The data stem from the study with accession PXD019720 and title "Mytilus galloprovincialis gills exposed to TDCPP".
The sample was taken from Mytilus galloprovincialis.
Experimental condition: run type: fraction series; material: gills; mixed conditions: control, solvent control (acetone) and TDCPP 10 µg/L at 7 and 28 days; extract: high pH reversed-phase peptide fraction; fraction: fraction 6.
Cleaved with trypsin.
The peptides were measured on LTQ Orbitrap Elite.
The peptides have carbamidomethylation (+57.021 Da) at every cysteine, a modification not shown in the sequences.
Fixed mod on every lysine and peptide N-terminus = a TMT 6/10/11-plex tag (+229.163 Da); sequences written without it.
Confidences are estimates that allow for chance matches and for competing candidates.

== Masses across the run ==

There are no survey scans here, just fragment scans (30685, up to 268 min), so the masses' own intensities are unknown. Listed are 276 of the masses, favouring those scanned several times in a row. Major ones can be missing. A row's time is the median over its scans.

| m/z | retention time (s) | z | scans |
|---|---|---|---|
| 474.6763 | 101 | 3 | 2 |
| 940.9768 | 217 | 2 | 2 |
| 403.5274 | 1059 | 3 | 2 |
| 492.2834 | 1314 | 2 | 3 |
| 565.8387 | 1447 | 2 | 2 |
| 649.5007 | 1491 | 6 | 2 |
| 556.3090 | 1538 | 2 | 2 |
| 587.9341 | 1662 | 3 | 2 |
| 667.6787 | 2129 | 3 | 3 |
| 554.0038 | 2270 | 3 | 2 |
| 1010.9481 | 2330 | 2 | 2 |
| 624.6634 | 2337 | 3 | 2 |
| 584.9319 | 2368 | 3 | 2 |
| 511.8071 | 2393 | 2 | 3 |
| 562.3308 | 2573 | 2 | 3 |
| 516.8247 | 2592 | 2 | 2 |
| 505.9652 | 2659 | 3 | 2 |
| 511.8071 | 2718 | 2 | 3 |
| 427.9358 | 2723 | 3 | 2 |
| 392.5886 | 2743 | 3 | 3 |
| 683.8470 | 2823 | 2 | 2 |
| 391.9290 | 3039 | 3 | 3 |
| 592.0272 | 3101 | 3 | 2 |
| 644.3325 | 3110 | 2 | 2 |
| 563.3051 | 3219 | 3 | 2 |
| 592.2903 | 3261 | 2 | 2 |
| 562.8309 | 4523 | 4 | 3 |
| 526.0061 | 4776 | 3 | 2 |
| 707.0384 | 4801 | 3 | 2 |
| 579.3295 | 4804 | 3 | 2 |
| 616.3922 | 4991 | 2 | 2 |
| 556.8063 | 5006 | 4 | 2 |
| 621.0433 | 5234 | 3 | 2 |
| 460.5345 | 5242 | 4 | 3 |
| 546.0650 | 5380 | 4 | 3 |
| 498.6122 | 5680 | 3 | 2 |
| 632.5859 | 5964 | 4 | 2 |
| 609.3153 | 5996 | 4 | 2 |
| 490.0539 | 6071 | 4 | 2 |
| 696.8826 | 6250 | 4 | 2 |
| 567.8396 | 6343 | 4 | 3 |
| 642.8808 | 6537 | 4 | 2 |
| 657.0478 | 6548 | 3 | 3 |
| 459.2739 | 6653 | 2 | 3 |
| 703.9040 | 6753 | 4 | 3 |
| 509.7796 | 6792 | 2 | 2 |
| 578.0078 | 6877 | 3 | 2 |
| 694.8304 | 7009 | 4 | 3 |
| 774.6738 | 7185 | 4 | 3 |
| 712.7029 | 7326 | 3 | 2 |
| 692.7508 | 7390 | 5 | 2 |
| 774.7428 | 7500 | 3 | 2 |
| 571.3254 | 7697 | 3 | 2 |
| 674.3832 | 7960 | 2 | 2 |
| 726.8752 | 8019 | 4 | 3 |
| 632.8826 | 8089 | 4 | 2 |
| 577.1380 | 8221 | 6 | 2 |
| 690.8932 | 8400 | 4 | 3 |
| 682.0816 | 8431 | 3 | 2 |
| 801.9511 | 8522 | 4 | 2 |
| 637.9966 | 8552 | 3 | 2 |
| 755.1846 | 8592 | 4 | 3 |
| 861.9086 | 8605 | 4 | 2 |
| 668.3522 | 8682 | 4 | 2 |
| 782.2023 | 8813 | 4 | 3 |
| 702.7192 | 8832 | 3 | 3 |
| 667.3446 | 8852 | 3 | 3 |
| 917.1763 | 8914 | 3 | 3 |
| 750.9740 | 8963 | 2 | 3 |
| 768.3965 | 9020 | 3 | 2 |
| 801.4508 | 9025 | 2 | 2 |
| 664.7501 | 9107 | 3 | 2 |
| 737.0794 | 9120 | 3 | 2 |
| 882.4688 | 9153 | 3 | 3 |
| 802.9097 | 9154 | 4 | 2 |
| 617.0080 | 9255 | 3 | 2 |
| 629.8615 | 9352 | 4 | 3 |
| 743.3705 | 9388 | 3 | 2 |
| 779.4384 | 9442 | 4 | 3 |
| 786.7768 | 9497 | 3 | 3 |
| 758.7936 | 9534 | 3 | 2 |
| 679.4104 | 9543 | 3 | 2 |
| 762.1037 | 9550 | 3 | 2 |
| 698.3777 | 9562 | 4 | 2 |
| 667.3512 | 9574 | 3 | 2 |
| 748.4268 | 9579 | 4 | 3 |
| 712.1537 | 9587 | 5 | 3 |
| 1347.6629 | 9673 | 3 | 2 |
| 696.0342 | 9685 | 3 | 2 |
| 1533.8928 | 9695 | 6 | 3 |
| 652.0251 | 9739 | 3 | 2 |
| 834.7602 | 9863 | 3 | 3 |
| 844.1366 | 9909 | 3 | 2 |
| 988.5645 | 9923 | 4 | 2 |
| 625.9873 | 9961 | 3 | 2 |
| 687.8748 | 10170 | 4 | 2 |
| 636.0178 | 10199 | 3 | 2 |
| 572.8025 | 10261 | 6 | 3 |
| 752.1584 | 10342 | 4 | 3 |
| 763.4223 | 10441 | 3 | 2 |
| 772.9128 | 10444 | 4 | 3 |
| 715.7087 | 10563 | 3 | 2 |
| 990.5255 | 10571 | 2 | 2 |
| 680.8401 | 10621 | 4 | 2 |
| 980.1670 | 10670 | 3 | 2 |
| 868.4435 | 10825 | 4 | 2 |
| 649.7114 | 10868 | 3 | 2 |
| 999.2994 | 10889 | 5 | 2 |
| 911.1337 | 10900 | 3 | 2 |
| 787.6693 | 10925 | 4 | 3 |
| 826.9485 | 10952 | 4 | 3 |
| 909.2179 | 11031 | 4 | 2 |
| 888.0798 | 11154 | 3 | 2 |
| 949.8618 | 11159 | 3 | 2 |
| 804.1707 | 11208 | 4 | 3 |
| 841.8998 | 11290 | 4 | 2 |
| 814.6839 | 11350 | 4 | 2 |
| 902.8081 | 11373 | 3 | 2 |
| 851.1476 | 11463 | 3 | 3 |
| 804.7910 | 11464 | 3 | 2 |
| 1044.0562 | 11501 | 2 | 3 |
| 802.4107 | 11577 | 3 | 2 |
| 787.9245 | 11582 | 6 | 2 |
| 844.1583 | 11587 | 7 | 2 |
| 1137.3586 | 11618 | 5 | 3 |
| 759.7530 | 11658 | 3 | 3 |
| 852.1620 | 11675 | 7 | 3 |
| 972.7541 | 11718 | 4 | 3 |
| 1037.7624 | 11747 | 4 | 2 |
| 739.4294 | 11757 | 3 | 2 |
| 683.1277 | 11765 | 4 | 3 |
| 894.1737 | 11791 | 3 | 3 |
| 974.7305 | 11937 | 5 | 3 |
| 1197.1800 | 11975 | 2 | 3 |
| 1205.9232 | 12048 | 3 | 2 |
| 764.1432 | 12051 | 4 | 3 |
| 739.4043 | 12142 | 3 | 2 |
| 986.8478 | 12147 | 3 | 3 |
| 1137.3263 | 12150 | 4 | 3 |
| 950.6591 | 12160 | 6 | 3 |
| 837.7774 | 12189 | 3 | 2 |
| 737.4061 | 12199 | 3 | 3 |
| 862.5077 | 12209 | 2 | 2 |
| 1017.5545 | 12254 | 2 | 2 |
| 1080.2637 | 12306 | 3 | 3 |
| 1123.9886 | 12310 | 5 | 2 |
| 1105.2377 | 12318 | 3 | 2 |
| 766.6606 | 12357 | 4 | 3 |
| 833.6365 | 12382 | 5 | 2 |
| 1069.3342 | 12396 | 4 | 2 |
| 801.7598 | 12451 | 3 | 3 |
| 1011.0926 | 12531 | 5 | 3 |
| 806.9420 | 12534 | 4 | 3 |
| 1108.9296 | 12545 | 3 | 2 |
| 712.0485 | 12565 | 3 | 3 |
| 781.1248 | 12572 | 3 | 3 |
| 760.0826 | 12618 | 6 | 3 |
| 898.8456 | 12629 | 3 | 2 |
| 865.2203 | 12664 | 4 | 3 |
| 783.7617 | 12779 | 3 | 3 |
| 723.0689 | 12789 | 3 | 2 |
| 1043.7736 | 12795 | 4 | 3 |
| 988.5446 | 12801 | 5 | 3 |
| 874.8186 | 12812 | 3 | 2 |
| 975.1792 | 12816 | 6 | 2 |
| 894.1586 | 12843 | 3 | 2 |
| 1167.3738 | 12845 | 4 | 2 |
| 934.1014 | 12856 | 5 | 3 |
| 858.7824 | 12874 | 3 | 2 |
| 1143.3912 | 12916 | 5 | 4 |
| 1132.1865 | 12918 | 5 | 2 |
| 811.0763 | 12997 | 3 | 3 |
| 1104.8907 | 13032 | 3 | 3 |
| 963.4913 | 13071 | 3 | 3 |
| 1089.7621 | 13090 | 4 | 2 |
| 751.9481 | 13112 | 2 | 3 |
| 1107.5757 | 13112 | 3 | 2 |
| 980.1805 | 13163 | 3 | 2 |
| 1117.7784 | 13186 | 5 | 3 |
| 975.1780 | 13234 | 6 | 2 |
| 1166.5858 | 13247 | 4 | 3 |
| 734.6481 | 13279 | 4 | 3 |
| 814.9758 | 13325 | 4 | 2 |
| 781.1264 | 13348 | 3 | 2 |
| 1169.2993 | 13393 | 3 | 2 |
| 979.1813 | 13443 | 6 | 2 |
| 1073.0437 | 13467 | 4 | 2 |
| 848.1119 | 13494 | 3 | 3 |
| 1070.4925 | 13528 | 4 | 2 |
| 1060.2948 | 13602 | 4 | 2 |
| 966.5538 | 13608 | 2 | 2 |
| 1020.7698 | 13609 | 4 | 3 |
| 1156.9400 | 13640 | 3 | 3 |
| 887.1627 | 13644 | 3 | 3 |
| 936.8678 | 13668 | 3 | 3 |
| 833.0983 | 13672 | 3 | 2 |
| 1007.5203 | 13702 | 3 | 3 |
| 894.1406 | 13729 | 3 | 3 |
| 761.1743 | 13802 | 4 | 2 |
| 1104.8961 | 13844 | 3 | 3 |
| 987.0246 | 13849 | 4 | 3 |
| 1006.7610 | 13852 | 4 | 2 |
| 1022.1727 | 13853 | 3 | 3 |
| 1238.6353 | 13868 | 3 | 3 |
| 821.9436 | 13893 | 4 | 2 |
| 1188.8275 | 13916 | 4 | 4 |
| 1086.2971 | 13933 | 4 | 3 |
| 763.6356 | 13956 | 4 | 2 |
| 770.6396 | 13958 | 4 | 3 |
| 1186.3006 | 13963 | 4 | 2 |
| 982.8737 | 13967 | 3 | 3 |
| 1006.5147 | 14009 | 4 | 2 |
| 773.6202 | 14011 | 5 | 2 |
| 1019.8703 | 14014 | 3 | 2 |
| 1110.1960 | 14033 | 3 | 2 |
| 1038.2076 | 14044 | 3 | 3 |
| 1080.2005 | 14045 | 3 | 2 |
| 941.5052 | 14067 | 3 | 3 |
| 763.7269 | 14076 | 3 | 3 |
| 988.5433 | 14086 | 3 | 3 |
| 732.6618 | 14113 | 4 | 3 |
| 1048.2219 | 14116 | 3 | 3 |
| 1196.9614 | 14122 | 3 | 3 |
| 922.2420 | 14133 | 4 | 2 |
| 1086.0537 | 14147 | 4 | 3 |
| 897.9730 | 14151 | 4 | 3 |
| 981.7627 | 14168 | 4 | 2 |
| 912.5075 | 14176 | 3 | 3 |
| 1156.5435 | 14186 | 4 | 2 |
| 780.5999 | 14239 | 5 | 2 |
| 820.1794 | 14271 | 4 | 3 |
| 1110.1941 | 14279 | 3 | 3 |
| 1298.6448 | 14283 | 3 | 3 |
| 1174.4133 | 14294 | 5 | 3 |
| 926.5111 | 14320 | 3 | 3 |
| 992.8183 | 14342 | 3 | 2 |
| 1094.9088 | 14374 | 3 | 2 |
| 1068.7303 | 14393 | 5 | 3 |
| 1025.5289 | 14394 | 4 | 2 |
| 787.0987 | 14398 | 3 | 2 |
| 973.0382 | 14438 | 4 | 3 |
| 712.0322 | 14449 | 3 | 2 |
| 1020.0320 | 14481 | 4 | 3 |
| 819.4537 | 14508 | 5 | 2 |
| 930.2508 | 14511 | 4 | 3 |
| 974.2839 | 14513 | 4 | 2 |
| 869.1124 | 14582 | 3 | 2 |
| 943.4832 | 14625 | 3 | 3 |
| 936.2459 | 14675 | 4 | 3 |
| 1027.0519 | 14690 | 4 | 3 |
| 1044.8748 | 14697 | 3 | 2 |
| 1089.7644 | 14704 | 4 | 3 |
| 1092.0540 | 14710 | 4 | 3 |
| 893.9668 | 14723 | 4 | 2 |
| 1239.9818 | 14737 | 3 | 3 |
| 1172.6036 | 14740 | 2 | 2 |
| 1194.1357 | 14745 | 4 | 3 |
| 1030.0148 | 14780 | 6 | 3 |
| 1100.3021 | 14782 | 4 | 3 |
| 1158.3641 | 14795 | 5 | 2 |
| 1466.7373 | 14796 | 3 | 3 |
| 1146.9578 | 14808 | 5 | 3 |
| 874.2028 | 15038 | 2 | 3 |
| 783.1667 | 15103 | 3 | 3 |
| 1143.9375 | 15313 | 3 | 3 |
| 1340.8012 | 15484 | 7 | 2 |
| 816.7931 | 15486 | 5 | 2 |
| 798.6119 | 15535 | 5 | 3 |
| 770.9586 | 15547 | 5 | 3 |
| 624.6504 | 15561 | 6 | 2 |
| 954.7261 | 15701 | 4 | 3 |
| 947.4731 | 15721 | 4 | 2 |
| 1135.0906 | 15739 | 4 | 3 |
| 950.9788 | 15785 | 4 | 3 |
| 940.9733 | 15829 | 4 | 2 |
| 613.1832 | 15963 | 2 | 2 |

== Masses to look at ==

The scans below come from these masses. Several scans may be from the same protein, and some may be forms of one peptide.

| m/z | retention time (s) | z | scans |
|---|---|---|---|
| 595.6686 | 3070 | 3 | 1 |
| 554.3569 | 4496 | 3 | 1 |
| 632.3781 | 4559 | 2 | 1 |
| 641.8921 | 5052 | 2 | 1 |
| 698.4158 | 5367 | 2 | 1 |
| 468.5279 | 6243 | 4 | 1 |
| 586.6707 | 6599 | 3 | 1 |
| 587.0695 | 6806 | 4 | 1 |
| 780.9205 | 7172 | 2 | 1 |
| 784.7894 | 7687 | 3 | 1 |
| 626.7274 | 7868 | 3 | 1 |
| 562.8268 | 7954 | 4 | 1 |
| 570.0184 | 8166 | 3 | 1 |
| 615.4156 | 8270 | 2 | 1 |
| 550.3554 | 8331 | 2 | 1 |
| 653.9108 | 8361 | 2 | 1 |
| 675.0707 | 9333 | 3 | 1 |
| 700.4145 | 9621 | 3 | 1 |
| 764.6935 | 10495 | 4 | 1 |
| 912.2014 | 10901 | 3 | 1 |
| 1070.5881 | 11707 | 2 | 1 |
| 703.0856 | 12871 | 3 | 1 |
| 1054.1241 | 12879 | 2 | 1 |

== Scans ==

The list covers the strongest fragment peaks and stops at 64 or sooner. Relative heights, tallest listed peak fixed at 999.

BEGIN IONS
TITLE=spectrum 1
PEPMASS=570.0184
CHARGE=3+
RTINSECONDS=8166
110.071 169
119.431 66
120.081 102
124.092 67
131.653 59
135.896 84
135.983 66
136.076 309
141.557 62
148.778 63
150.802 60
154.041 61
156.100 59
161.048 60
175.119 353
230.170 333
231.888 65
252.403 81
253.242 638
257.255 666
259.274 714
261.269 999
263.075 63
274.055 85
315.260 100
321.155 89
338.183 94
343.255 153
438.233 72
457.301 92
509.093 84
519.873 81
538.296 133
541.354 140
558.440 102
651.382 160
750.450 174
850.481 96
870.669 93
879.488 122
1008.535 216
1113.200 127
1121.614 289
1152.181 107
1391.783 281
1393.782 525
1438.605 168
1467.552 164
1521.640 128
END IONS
Matched peaks: y1 +R = 175.119, y2 +Y = 338.183, y4 +SL = 538.296, y5 +I = 651.382, y6 +V = 750.450, y7 +E = 879.488, y8 +E = 1008.535, y9 +I = 1121.614, y2-NH3 = 321.155, Y immonium = 136.076, cleaved tag = 230.170
Peptide candidates:
  KIEEVISLYR, very high, 99%

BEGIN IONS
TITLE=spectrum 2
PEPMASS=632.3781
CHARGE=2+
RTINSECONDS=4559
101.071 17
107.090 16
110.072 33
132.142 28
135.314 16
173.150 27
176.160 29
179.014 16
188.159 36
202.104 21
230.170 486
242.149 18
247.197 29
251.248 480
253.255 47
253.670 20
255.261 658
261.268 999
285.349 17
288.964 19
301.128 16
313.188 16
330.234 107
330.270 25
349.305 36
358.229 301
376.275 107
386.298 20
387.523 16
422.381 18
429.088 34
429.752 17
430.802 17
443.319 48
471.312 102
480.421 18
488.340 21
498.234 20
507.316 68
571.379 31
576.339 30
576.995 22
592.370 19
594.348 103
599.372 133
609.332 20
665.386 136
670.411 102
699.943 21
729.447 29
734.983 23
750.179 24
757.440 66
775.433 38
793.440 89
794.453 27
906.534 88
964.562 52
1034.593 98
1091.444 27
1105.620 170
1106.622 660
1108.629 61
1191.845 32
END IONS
Matched peaks: y1 +K = 376.275, y2 +M = 507.316, y3 +S = 594.348, y4 +A = 665.386, y5 +Q = 793.440, y6 +L = 906.534, b1 +Q = 358.229, b2 +L = 471.312, b3 +Q = 599.372, b4 +A = 670.411, b5 +S = 757.440, y3-H2O = 576.339, y5-H2O = 775.433, a1 = 330.234, a2 = 443.319, a3 = 571.379, a5 = 729.447, int(LQA) = 313.188, Q immonium = 101.071, cleaved tag = 230.170
Peptide candidates:
  QLQASMK, very high, 99%

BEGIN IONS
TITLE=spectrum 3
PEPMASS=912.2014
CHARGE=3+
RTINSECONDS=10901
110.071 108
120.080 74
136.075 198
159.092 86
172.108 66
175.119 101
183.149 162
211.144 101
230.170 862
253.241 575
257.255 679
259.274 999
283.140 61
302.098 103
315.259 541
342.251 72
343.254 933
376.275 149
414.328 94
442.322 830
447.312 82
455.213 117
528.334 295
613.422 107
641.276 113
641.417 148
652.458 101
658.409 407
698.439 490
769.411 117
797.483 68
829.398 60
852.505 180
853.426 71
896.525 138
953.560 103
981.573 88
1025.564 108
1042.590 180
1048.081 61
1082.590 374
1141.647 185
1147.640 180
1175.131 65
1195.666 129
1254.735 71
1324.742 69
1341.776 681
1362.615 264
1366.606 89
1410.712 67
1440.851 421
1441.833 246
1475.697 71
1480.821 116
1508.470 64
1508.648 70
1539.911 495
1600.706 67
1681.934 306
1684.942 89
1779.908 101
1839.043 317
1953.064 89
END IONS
Matched peaks: y1 +K = 376.275, y2 +A = 447.312, y4 +PN = 658.409, y7 +NNR = 1042.590, y8 +V = 1141.647, y9 +L = 1254.735, y10 +S = 1341.776, y11 +V = 1440.851, y12 +V = 1539.911, y15 +GEI = 1839.043, b1 +I = 343.254, b2 +V = 442.322, b4 +PL = 652.458, b6 +EN(+0.98) = 896.525, b7 +G = 953.560, b8 +E = 1082.590, b9 +I = 1195.666, y5-NH3 = 797.483, y7-NH3 = 1025.564, y10-NH3 = 1324.742, a1 = 315.259, a2 = 414.328, int(PL-CO) = 183.149, int(PL) = 211.144, int(PNA) = 283.140, int(EN(+0.98)G) = 302.098, int(PLEN(+0.98)) = 455.213, int(PLEN(+0.98)GE) = 641.276, cleaved tag = 230.170
Peptide candidates:
  IVPLEN(+0.98)GEIVVSLVNNRPNAK, very high, 98%

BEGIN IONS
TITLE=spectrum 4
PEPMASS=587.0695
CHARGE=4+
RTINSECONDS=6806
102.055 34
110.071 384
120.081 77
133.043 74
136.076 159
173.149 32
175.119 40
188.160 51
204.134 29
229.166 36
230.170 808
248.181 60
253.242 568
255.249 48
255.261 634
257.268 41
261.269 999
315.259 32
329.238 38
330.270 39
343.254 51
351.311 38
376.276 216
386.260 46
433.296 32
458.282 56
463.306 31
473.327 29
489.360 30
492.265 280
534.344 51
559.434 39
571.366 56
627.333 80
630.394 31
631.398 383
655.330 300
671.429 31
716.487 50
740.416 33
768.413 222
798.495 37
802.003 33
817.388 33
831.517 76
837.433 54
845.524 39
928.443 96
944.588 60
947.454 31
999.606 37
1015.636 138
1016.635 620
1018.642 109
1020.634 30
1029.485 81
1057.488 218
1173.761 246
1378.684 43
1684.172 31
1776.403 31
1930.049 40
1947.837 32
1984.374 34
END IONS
Matched peaks: y1 +K = 376.276, y2 +S = 463.306, y3 +A = 534.344, y4 +P = 631.398, b2 +FD = 492.265, b3 +Y = 655.330, b4 +L = 768.413, b5 +C = 928.443, b6 +E = 1057.488, a3 = 627.333, a4 = 740.416, a6 = 1029.485, E immonium = 102.055, H immonium = 110.071, F immonium = 120.081, C(cam) immonium = 133.043, Y immonium = 136.076, cleaved tag = 230.170
Peptide candidates:
  FDYLCEHYKPASK, very high, 99%

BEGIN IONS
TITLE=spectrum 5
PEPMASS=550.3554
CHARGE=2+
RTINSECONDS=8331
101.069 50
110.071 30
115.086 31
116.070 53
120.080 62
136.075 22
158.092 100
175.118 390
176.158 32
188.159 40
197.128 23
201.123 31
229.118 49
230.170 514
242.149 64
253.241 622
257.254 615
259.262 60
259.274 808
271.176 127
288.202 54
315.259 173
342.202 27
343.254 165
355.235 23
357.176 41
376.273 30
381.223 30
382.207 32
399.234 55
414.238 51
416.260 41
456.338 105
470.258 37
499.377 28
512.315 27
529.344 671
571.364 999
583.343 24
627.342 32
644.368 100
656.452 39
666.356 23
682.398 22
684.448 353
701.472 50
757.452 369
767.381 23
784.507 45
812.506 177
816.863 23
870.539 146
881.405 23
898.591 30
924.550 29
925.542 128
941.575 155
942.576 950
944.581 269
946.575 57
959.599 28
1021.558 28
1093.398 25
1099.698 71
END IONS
Matched peaks: y1 +R = 175.118, y2 +I = 288.202, y3 +Q = 416.260, y4 +L = 529.344, y5 +D = 644.368, y6 +I = 757.452, b1 +I = 343.254, b2 +I = 456.338, b3 +D = 571.364, b4 +L = 684.448, b5 +Q = 812.506, y1-NH3 = 158.092, y2-NH3 = 271.176, y3-NH3 = 399.234, y4-NH3 = 512.315, y5-NH3 = 627.342, a1 = 315.259, a4 = 656.452, a5 = 784.507, precursor = 1099.698, int(ID-CO) = 201.123, int(ID) = 229.118, int(LQ) = 242.149, int(IDL) = 342.202, int(LQI) = 355.235, int(DLQ) = 357.176, int(IDLQ) = 470.258, Q immonium = 101.069, cleaved tag = 230.170
Peptide candidates:
  IIDLQIR, moderate, 70%
  IIDIQLR, very low, 30%
Mass alone cannot separate the I and L versions.

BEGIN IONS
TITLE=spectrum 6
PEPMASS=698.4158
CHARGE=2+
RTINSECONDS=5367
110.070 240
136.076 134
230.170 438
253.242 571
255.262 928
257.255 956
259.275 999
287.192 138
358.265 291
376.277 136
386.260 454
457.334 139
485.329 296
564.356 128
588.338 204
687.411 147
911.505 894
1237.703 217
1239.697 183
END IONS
Matched peaks: y1 +K = 376.277, y3 +ST = 564.356, y6 +PSY = 911.505, b1 +G = 287.192, b2 +V = 386.260, b3 +V = 485.329, a2 = 358.265, a3 = 457.334, Y immonium = 136.076, cleaved tag = 230.170
Peptide candidates:
  GVVPSYSTK, very high, 99%

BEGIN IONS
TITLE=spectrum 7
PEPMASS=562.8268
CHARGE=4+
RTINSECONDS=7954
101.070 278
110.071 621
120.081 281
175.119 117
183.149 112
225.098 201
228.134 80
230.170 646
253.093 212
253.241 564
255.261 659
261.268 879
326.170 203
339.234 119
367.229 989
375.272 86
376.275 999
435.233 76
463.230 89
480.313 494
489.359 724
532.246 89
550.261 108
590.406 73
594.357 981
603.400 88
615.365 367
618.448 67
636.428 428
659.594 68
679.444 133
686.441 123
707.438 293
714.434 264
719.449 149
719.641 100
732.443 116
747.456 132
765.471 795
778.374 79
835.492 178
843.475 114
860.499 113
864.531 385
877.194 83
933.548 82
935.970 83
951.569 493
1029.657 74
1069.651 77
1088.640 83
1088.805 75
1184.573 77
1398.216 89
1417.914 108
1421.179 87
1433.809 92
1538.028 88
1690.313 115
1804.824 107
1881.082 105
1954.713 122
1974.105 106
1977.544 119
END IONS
Matched peaks: y1 +K = 376.275, y2 +L = 489.359, y3 +F = 636.428, y4 +E = 765.471, y5 +V = 864.531, y6 +S = 951.569, b1 +H = 367.229, b2 +L = 480.313, b3 +N = 594.357, b4 +L = 707.438, b5 +Q = 835.492, y4-H2O = 747.456, a1 = 339.234, a4 = 679.444, int(HS) = 225.098, int(LN) = 228.134, int(DH) = 253.093, int(PID) = 326.170, int(PIDH) = 463.230, int(PIDHS) = 550.261, Q immonium = 101.070, H immonium = 110.071, F immonium = 120.081, cleaved tag = 230.170
Peptide candidates:
  HLNLQPIDHSVEFLK, very high, 99%

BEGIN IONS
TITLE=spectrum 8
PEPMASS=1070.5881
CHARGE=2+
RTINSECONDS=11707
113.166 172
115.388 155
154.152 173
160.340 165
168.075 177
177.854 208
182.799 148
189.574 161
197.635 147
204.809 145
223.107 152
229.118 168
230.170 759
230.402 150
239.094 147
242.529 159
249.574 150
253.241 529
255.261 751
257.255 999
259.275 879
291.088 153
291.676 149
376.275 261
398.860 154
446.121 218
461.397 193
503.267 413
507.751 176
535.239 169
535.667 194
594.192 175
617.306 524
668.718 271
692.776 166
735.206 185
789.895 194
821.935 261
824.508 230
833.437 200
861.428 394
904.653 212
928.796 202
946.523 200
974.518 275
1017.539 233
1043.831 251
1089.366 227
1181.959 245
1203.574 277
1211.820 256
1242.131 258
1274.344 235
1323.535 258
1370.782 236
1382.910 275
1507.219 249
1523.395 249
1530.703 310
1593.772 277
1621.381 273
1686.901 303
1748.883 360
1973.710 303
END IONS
Matched peaks: y1 +K = 376.275, y5 = 824.508, b3 +GSE = 503.267, b4 +N = 617.306, b6 +PF = 861.428, b7 +I = 974.518, b9 +ND = 1203.574, a6 = 833.437, a7 = 946.523, cleaved tag = 230.170
Peptide candidates:
  GSENPFINDLFTVTK, high, 85%

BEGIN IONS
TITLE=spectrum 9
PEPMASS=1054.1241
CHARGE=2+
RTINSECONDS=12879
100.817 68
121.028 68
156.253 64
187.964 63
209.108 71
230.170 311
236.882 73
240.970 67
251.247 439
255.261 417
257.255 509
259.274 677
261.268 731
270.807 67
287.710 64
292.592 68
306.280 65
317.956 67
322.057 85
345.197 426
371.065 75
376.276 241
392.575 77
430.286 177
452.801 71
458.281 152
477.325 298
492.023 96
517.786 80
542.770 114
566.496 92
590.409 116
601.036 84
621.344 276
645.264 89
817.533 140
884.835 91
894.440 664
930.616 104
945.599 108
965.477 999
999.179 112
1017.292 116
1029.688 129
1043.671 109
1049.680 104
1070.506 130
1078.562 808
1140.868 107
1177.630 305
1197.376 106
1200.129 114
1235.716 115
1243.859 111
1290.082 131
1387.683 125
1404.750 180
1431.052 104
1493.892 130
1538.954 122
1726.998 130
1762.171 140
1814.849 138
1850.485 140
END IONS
Matched peaks: y1 +K = 376.276, y2 +T = 477.325, y3 +I = 590.409, y5 +NL = 817.533, y6 +L = 930.616, y7 +V = 1029.688, b1 +D = 345.197, b2 +I = 458.281, b3 +Y = 621.344, b6 +TGD = 894.440, b7 +A = 965.477, b8 +I = 1078.562, b9 +V = 1177.630, b11 +LN = 1404.750, a2 = 430.286, cleaved tag = 230.170
Peptide candidates:
  DIYTGDAIVLNLITK, very high, 99%

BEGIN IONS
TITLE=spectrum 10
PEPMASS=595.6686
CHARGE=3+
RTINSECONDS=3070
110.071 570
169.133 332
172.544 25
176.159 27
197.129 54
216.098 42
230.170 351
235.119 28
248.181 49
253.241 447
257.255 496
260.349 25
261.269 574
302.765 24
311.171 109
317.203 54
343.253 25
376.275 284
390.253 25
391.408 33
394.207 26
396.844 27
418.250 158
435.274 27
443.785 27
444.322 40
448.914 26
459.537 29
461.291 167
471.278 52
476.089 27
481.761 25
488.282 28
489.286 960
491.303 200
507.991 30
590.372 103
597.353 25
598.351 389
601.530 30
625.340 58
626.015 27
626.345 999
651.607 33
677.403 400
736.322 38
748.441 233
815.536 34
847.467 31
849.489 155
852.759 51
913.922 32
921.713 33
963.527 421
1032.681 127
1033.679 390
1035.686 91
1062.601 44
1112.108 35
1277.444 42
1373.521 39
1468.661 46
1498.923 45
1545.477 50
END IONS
Matched peaks: y1 +K = 376.275, y2 +D = 491.303, y3 +V = 590.372, y4 +S = 677.403, y5 +A = 748.441, y6 +T = 849.489, y7 +N = 963.527, y8 +V = 1062.601, b1 +S = 317.203, b2 +T = 418.250, b3 +A = 489.286, b4 +H = 626.345, b3-H2O = 471.278, a2 = 390.253, a3 = 461.291, a4 = 598.351, int(PV-CO) = 169.133, int(PV) = 197.129, int(NT) = 216.098, int(HP) = 235.119, int(PVN) = 311.171, H immonium = 110.071, cleaved tag = 230.170
Peptide candidates:
  STAHPVNTASVDK, very high, 99%

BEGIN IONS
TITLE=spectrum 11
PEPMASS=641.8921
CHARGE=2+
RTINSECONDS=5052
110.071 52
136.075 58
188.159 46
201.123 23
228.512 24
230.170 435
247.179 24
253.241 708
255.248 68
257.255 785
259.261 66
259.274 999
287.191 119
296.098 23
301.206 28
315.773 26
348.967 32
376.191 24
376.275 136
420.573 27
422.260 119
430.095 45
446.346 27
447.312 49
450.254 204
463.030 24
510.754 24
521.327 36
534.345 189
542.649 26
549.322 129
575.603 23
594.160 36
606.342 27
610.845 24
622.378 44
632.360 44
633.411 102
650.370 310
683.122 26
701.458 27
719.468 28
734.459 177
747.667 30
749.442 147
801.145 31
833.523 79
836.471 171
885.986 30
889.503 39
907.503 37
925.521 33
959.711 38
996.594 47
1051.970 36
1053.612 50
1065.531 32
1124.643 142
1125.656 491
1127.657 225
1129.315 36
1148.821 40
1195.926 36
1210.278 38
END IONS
Matched peaks: y1 +K = 376.275, y2 +A = 447.312, y3 +S = 534.345, y4 +V = 633.411, y5 +T = 734.459, y6 +V = 833.523, y7 +Y = 996.594, b1 +G = 287.191, b2 +Y = 450.254, b3 +V = 549.322, b4 +T = 650.370, b5 +V = 749.442, b6 +S = 836.471, b7 +A = 907.503, b4-H2O = 632.360, b7-H2O = 889.503, a2 = 422.260, a3 = 521.327, a4 = 622.378, Y immonium = 136.075, cleaved tag = 230.170
Peptide candidates:
  GYVTVSAK, very high, 99%

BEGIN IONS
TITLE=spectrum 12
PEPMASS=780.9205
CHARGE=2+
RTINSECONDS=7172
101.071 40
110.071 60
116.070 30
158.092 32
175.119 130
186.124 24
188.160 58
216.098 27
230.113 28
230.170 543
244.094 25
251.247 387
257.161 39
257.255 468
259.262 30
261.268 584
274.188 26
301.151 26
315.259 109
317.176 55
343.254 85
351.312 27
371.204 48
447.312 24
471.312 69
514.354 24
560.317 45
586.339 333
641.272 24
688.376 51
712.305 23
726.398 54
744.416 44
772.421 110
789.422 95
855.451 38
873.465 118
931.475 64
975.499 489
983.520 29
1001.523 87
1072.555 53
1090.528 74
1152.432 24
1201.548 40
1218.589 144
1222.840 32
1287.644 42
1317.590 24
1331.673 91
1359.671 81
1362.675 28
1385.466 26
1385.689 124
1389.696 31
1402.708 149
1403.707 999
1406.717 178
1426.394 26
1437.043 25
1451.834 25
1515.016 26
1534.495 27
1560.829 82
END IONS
Matched peaks: y1 +R = 175.119, y2 +V = 274.188, y5 +ATN = 560.317, y6 +Q = 688.376, y7 +T = 789.422, y8 +W = 975.499, y9 +D = 1090.528, y10 +Q = 1218.589, b1 +L = 343.254, b2 +Q = 471.312, b3 +D = 586.339, b4 +W = 772.421, b5 +T = 873.465, b6 +Q = 1001.523, b7 +A = 1072.555, b9 +TN = 1287.644, y1-NH3 = 158.092, y2-NH3 = 257.161, y3-NH3 = 371.204, y10-NH3 = 1201.548, b5-H2O = 855.451, b6-H2O = 983.520, a1 = 315.259, precursor = 1560.829, int(TQA) = 301.151, Q immonium = 101.071, cleaved tag = 230.170
Peptide candidates:
  LQDWTQATNVR, very high, 99%

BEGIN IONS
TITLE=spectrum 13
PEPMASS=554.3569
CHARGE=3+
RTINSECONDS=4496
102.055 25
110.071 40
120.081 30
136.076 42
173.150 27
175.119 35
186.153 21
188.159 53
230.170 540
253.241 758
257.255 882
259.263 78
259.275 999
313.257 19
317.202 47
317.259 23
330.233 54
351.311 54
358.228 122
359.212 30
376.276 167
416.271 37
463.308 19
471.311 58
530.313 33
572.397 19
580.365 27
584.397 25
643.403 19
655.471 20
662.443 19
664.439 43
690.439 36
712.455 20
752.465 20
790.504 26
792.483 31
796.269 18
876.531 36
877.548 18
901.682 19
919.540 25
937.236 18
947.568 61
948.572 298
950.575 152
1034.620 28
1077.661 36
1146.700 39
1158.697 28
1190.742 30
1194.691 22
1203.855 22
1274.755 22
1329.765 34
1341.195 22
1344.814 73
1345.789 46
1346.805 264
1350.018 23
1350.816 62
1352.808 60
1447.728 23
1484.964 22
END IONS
Matched peaks: y1 +K = 376.276, y5 = 1077.661, y6 +L = 1190.742, b1 +Q = 358.228, b2 +L = 471.311, b3 +L = 584.397, b7^2 = 643.403, a1 = 330.233, E immonium = 102.055, cleaved tag = 230.170
Peptide candidates:
  QLLTNEKK, very low, 35%
  QILQESKK, very low, 25%
More than one peptide fits the precursor and some of the fragments.

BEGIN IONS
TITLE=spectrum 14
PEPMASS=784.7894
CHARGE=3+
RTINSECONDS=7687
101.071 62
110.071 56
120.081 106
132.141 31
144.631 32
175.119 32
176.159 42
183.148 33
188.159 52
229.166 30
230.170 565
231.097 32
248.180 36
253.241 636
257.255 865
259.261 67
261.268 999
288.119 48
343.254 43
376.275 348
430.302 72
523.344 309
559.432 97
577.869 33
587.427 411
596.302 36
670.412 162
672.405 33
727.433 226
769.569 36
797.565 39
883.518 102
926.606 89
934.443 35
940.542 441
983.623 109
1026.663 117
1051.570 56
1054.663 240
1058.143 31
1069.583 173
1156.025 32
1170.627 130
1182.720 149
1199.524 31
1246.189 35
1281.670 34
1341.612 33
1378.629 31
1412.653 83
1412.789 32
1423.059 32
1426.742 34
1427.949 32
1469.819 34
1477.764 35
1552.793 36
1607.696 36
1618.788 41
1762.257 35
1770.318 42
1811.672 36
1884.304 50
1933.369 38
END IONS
Matched peaks: y1 +K = 376.275, y2 +F = 523.344, y3 +F = 670.412, y4 +G = 727.433, y6 +VG = 883.518, y7 +G = 940.542, y8 +E = 1069.583, y9 +T = 1170.627, y12 +GAQ = 1426.742, b1 +K = 587.427, b3 +PI = 797.565, b4 +E = 926.606, b5 +G = 983.623, b6 +A = 1054.663, b7 +Q = 1182.720, b9 +TE = 1412.789, b10 +G = 1469.819, y8-H2O = 1051.570, y10-NH3 = 1281.670, a1 = 559.432, a3 = 769.569, a6 = 1026.663, int(TE) = 231.097, int(TEG) = 288.119, int(PIEGAQ) = 596.302, Q immonium = 101.071, F immonium = 120.081, cleaved tag = 230.170
Peptide candidates:
  KPIEGAQTEGVGGFFK, very high, 99%

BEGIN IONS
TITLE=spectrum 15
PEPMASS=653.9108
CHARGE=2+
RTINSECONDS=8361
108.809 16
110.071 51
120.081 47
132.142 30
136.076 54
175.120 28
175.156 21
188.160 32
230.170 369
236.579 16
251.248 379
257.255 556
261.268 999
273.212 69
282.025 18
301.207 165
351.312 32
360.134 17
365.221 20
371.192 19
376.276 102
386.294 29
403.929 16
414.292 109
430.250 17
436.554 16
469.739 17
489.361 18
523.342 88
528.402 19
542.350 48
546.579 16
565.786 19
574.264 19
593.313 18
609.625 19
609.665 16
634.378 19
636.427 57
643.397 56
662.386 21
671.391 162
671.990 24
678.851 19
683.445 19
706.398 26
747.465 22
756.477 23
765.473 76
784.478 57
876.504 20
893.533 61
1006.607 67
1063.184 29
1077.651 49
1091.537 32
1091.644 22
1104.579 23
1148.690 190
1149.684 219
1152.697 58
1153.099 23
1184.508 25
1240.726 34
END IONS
Matched peaks: y1 +K = 376.276, y2 +I = 489.361, y3 +F = 636.427, y4 +E = 765.473, y5 +Q = 893.533, y6 +L = 1006.607, b1 +A = 301.207, b2 +L = 414.292, b3 +Q = 542.350, b4 +E = 671.391, y4-H2O = 747.465, y5-NH3 = 876.504, a1 = 273.212, a2 = 386.294, a4 = 643.397, int(LQE) = 371.192, F immonium = 120.081, cleaved tag = 230.170
Peptide candidates:
  ALQEFIK, very high, 99%

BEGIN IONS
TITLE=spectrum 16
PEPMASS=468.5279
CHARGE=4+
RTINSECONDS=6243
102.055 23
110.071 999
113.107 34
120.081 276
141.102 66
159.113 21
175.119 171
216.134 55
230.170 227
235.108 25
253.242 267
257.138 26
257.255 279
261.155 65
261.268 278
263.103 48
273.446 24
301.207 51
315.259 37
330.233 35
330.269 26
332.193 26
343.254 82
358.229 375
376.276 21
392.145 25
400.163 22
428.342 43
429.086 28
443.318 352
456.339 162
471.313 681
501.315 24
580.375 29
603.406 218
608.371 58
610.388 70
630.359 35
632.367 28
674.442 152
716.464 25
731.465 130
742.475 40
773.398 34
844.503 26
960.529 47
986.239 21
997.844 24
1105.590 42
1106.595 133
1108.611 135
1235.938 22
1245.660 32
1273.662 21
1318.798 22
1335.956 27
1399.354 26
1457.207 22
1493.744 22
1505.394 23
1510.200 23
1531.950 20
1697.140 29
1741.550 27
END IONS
Matched peaks: y1 +R = 175.119, y6^2 = 501.315, y8^2 +FD = 632.367, b1 +A = 301.207, b2 +G = 358.229, b3 +L = 471.313, b4 +H = 608.371, y4-NH3 = 742.475, a2 = 330.233, a3 = 443.318, a4 = 580.375, int(FD-CO) = 235.108, int(FD) = 263.103, int(FDE) = 392.145, int(HFD) = 400.163, E immonium = 102.055, H immonium = 110.071, F immonium = 120.081, cleaved tag = 230.170
Peptide candidates:
  AGLHFDEINKIR, moderate, 75%

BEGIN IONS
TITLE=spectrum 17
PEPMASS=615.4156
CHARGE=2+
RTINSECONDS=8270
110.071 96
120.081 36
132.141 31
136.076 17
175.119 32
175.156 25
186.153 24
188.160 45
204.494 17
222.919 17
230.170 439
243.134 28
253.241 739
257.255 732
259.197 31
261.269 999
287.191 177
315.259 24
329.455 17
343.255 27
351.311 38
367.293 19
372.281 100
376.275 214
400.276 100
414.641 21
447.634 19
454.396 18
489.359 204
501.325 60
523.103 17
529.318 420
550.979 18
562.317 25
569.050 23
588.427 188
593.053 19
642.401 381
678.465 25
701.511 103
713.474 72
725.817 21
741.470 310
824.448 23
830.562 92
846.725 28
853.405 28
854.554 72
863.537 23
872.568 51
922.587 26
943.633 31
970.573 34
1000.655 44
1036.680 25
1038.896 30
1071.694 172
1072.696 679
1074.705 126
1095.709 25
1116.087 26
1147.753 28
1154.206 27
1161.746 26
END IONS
Matched peaks: y1 +K = 376.275, y2 +L = 489.359, y3 +V = 588.427, y4 +I = 701.511, y6 +IE = 943.633, b1 +G = 287.191, b2 +I = 400.276, b3 +E = 529.318, b4 +I = 642.401, b5 +V = 741.470, b6 +L = 854.554, a1 = 259.197, a2 = 372.281, a3 = 501.325, a5 = 713.474, cleaved tag = 230.170
Peptide candidates:
  GIEIVLK, high, 85%
  GIELVLK, very low, 15%
Mass alone cannot separate the I and L versions.

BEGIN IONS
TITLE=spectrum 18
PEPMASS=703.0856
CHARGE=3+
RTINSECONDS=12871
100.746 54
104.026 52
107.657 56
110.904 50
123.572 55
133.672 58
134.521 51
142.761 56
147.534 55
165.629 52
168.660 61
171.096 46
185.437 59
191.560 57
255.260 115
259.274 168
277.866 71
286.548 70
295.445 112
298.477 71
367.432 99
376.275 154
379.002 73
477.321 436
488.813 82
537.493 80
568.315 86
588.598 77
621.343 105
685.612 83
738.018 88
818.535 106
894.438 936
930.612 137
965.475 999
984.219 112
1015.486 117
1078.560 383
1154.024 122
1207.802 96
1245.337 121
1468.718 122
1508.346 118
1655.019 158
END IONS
Same neutral mass as scan 9, at another charge and at about the same time. The peaks in common include that scan's b3, b6, b7, b8, y1, y2 and y6.
Matched peaks: y1 +K = 376.275, y2 +T = 477.321, y6 = 930.612, b3 +DIY = 621.343, b6 +TGD = 894.438, b7 +A = 965.475, b8 +I = 1078.560
Peptide candidates:
  DIYTGDAIVLNLITK, very high, 99%

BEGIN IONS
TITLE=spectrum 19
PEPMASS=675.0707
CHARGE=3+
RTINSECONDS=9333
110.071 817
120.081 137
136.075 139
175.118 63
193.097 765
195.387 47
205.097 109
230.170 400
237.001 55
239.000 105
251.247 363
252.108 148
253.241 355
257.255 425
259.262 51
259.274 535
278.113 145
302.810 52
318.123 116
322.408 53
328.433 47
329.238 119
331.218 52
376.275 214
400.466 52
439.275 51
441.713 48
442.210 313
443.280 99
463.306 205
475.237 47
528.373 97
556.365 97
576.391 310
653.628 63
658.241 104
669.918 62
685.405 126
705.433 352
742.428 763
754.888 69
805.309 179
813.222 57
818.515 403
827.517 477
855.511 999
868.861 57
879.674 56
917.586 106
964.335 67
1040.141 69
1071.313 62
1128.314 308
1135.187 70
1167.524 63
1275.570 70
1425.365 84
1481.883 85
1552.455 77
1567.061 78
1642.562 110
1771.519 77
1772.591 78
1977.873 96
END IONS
Matched peaks: y1 +K = 376.275, y2 +S = 463.306, y3 +L = 576.391, y4 +E = 705.433, y5 +L = 818.515, y6 +V = 917.586, b1 +V = 329.238, b2 +N = 443.280, b3 +I = 556.365, b4 +E = 685.405, b5 +G = 742.428, b6 +L = 855.511, a3 = 528.373, a6 = 827.517, H immonium = 110.071, cleaved tag = 230.170
Peptide candidates:
  VNIEGLHNVLELSK, very high, 99%

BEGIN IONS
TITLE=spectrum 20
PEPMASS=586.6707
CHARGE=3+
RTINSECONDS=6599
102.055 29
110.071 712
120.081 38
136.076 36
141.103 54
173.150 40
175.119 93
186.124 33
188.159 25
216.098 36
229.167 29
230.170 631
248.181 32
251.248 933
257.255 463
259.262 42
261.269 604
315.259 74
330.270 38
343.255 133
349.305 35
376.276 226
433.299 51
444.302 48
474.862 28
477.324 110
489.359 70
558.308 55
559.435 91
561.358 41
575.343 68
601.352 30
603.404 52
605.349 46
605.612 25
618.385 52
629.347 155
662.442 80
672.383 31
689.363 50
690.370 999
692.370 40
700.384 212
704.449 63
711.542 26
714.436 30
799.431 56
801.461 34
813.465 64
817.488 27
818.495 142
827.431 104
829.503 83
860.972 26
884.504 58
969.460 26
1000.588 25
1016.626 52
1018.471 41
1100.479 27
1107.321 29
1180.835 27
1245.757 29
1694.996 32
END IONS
Matched peaks: y1 +K = 376.276, y2 +L = 489.359, y3 +N = 603.404, y4 +T = 704.449, y5 +N = 818.495, b1 +L = 343.255, b2 +T = 444.302, b3 +M = 575.343, b4 +D = 690.370, b5 +H = 827.431, y5-NH3 = 801.461, a1 = 315.259, a5 = 799.431, H immonium = 110.071, cleaved tag = 230.170
Peptide candidates:
  LTMDHINTNLK, very high, 99%

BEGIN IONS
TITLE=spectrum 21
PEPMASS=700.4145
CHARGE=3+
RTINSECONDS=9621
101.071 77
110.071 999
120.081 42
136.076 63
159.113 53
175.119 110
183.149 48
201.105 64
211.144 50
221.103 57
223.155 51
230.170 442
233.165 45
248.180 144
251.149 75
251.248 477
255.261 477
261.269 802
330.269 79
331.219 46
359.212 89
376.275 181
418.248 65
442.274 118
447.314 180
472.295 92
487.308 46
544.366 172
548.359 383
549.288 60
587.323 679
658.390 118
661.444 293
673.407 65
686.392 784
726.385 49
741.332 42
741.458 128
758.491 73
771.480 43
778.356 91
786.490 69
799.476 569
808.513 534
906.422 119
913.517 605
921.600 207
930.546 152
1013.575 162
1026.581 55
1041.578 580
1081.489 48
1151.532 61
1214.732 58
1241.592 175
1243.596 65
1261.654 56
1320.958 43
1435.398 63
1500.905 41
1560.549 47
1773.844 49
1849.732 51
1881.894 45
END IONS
Matched peaks: y1 +K = 376.275, y2 +A = 447.314, y3 +T = 548.359, y4 +L = 661.444, y5 +F = 808.513, y6 +L = 921.600, b1 +E = 359.212, b2 +I = 472.295, b3 +D = 587.323, b4 +V = 686.392, b5 +L = 799.476, b6 +N = 913.517, b7 +Q = 1041.578, a1 = 331.219, a5 = 771.480, int(HL-CO) = 223.155, int(HL) = 251.149, Q immonium = 101.071, H immonium = 110.071, F immonium = 120.081, cleaved tag = 230.170
Peptide candidates:
  EIDVLNQHLFLTAK, very high, 99%

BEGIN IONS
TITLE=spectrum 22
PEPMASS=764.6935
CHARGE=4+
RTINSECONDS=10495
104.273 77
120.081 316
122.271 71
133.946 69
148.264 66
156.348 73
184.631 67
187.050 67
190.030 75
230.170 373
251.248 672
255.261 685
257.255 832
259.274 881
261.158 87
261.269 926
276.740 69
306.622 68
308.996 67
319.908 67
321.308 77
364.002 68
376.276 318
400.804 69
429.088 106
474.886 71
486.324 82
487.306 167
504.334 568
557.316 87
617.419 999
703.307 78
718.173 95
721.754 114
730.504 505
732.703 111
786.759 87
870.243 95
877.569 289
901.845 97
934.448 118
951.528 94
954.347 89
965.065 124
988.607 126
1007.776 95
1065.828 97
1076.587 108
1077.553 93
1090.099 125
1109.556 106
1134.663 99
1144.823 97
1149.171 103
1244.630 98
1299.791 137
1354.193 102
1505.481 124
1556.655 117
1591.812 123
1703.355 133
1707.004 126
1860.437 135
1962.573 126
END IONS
Matched peaks: y1 +K = 376.276, y2 +Q = 504.334, y3 +L = 617.419, y4 +L = 730.504, y5 +F = 877.569, y7 +EQ = 1134.663, b12^2 = 1090.099, y2-H2O = 486.324, y2-NH3 = 487.306, y6-NH3 = 988.607, F immonium = 120.081, cleaved tag = 230.170
Peptide candidates:
  KTEDDQKEFIEQFLLQK, high, 90%

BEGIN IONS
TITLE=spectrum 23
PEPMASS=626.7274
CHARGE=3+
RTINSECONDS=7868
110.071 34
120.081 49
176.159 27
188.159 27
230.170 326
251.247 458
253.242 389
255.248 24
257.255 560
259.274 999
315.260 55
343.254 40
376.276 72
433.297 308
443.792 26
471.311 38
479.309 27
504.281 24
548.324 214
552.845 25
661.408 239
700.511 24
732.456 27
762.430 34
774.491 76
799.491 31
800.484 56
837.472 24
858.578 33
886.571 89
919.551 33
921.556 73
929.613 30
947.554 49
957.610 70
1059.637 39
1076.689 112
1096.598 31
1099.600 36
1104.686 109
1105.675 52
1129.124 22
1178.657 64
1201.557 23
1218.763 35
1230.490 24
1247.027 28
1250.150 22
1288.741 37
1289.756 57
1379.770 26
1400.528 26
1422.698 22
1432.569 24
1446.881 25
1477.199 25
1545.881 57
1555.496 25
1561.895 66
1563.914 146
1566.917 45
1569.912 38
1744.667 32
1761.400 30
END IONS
Matched peaks: y1 +K = 376.276, y2 +G = 433.297, y3 +N(+0.98) = 548.324, y4 +L = 661.408, y5 +I = 774.491, y6 +F = 921.556, y9 +GEA = 1178.657, b1 +I = 343.254, b2 +K = 700.511, b4 +GE = 886.571, b4^2 = 443.792, b5 +A = 957.610, b5^2 = 479.309, b6 +F = 1104.686, b6^2 = 552.845, a1 = 315.260, a4 = 858.578, a5 = 929.613, a6 = 1076.689, F immonium = 120.081, cleaved tag = 230.170
Peptide candidates:
  IKGEAFILN(+0.98)GK, very high, 99%

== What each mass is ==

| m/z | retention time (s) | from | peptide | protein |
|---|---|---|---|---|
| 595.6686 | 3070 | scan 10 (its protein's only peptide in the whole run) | STAHPVNTASVDK | Tight junction protein 1 (A0A8B6EJM4) (rests on one peptide) |
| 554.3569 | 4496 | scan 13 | QLLTNEKK (only a guess) | - |
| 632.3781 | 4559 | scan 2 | QLQASMK | Uncharacterized protein (A0A8B6CXK0) |
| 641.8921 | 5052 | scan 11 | GYVTVSAK | Laminin, alpha 3/5 (A0A8B6G9Q8) |
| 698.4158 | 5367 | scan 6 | GVVPSYSTK | Myosin III (A0A8B6BZR5) |
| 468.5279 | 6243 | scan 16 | AGLHFDEINKIR (uncertain) | Intraflagellar transport protein 20 (A0A8B6E9P0), if the peptide is right |
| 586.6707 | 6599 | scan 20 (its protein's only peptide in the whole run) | LTMDHINTNLK | Uncharacterized protein (A0A8B6DB55) (rests on one peptide) |
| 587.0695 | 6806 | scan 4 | FDYLCEHYKPASK | Obg-like ATPase 1 (A0A8B6FBK7) |
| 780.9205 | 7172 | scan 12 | LQDWTQATNVR | Laminin, alpha 3/5 (A0A8B6G9Q8) |
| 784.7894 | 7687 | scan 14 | KPIEGAQTEGVGGFFK | Vacuolar protein sorting-associated protein 13A/C (A0A8B6GVV3) |
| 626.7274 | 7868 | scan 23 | IKGEAFILN(+0.98)GK | UspA domain-containing protein (A0A8B6GA85) |
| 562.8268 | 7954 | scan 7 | HLNLQPIDHSVEFLK | Laminin, alpha 3/5 (A0A8B6G9Q8) |
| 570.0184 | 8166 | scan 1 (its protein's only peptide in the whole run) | KIEEVISLYR | Acylamino-acid-releasing enzyme (A0A8B6HG56) (rests on one peptide) |
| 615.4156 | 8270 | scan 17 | GIEIVLK | Vacuolar protein sorting-associated protein 13A/C (A0A8B6GVV3) |
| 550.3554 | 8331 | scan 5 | IIDLQIR (I or L uncertain) | Laminin, alpha 3/5 (A0A8B6G9Q8) |
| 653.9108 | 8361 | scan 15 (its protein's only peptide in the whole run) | ALQEFIK | Uncharacterized protein (A0A8B6E984) (rests on one peptide) |
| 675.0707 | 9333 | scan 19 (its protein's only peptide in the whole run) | VNIEGLHNVLELSK | L-threonine 3-dehydrogenase, mitochondrial (A0A8B6F7K4) (rests on one peptide) |
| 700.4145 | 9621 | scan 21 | EIDVLNQHLFLTAK | Obg-like ATPase 1 (A0A8B6FBK7) |
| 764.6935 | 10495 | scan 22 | KTEDDQKEFIEQFLLQK | Intraflagellar transport protein 20 (A0A8B6E9P0) |
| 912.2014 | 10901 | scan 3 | IVPLEN(+0.98)GEIVVSLVNNRPNAK | Laminin, alpha 3/5 (A0A8B6G9Q8) |
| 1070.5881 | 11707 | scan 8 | GSENPFINDLFTVTK | Myosin III (A0A8B6BZR5) |
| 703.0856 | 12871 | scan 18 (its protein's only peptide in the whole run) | DIYTGDAIVLNLITK | Proteasome subunit beta (A0A8B6C1U6) (rests on one peptide) |
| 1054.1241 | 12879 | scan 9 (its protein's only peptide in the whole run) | DIYTGDAIVLNLITK | Proteasome subunit beta (A0A8B6C1U6) (rests on one peptide) |

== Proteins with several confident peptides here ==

- Scans 3, 5, 7, 11 and 12: 5 peptides of Laminin, alpha 3/5 (MGAL_10B077704, A0A8B6G9Q8). These scans cover residues 211-231, 239-249, 895-901, 1349-1363 and 2893-2900 of its 3651 residues.
- Scans 4 and 21: 2 peptides of Obg-like ATPase 1 (MGAL_10B076908, A0A8B6FBK7). These scans cover residues 37-49 and 174-187 of its 362 residues.
- Scans 6 and 8: 2 peptides of Myosin III (MGAL_10B073087, A0A8B6BZR5). These scans cover residues 283-297 and 353-361 of its 449 residues.
- Scans 14 and 17: 2 peptides of Vacuolar protein sorting-associated protein 13A/C (MGAL_10B034658, A0A8B6GVV3). These scans cover residues 126-141 and 276-282 of its 323 residues.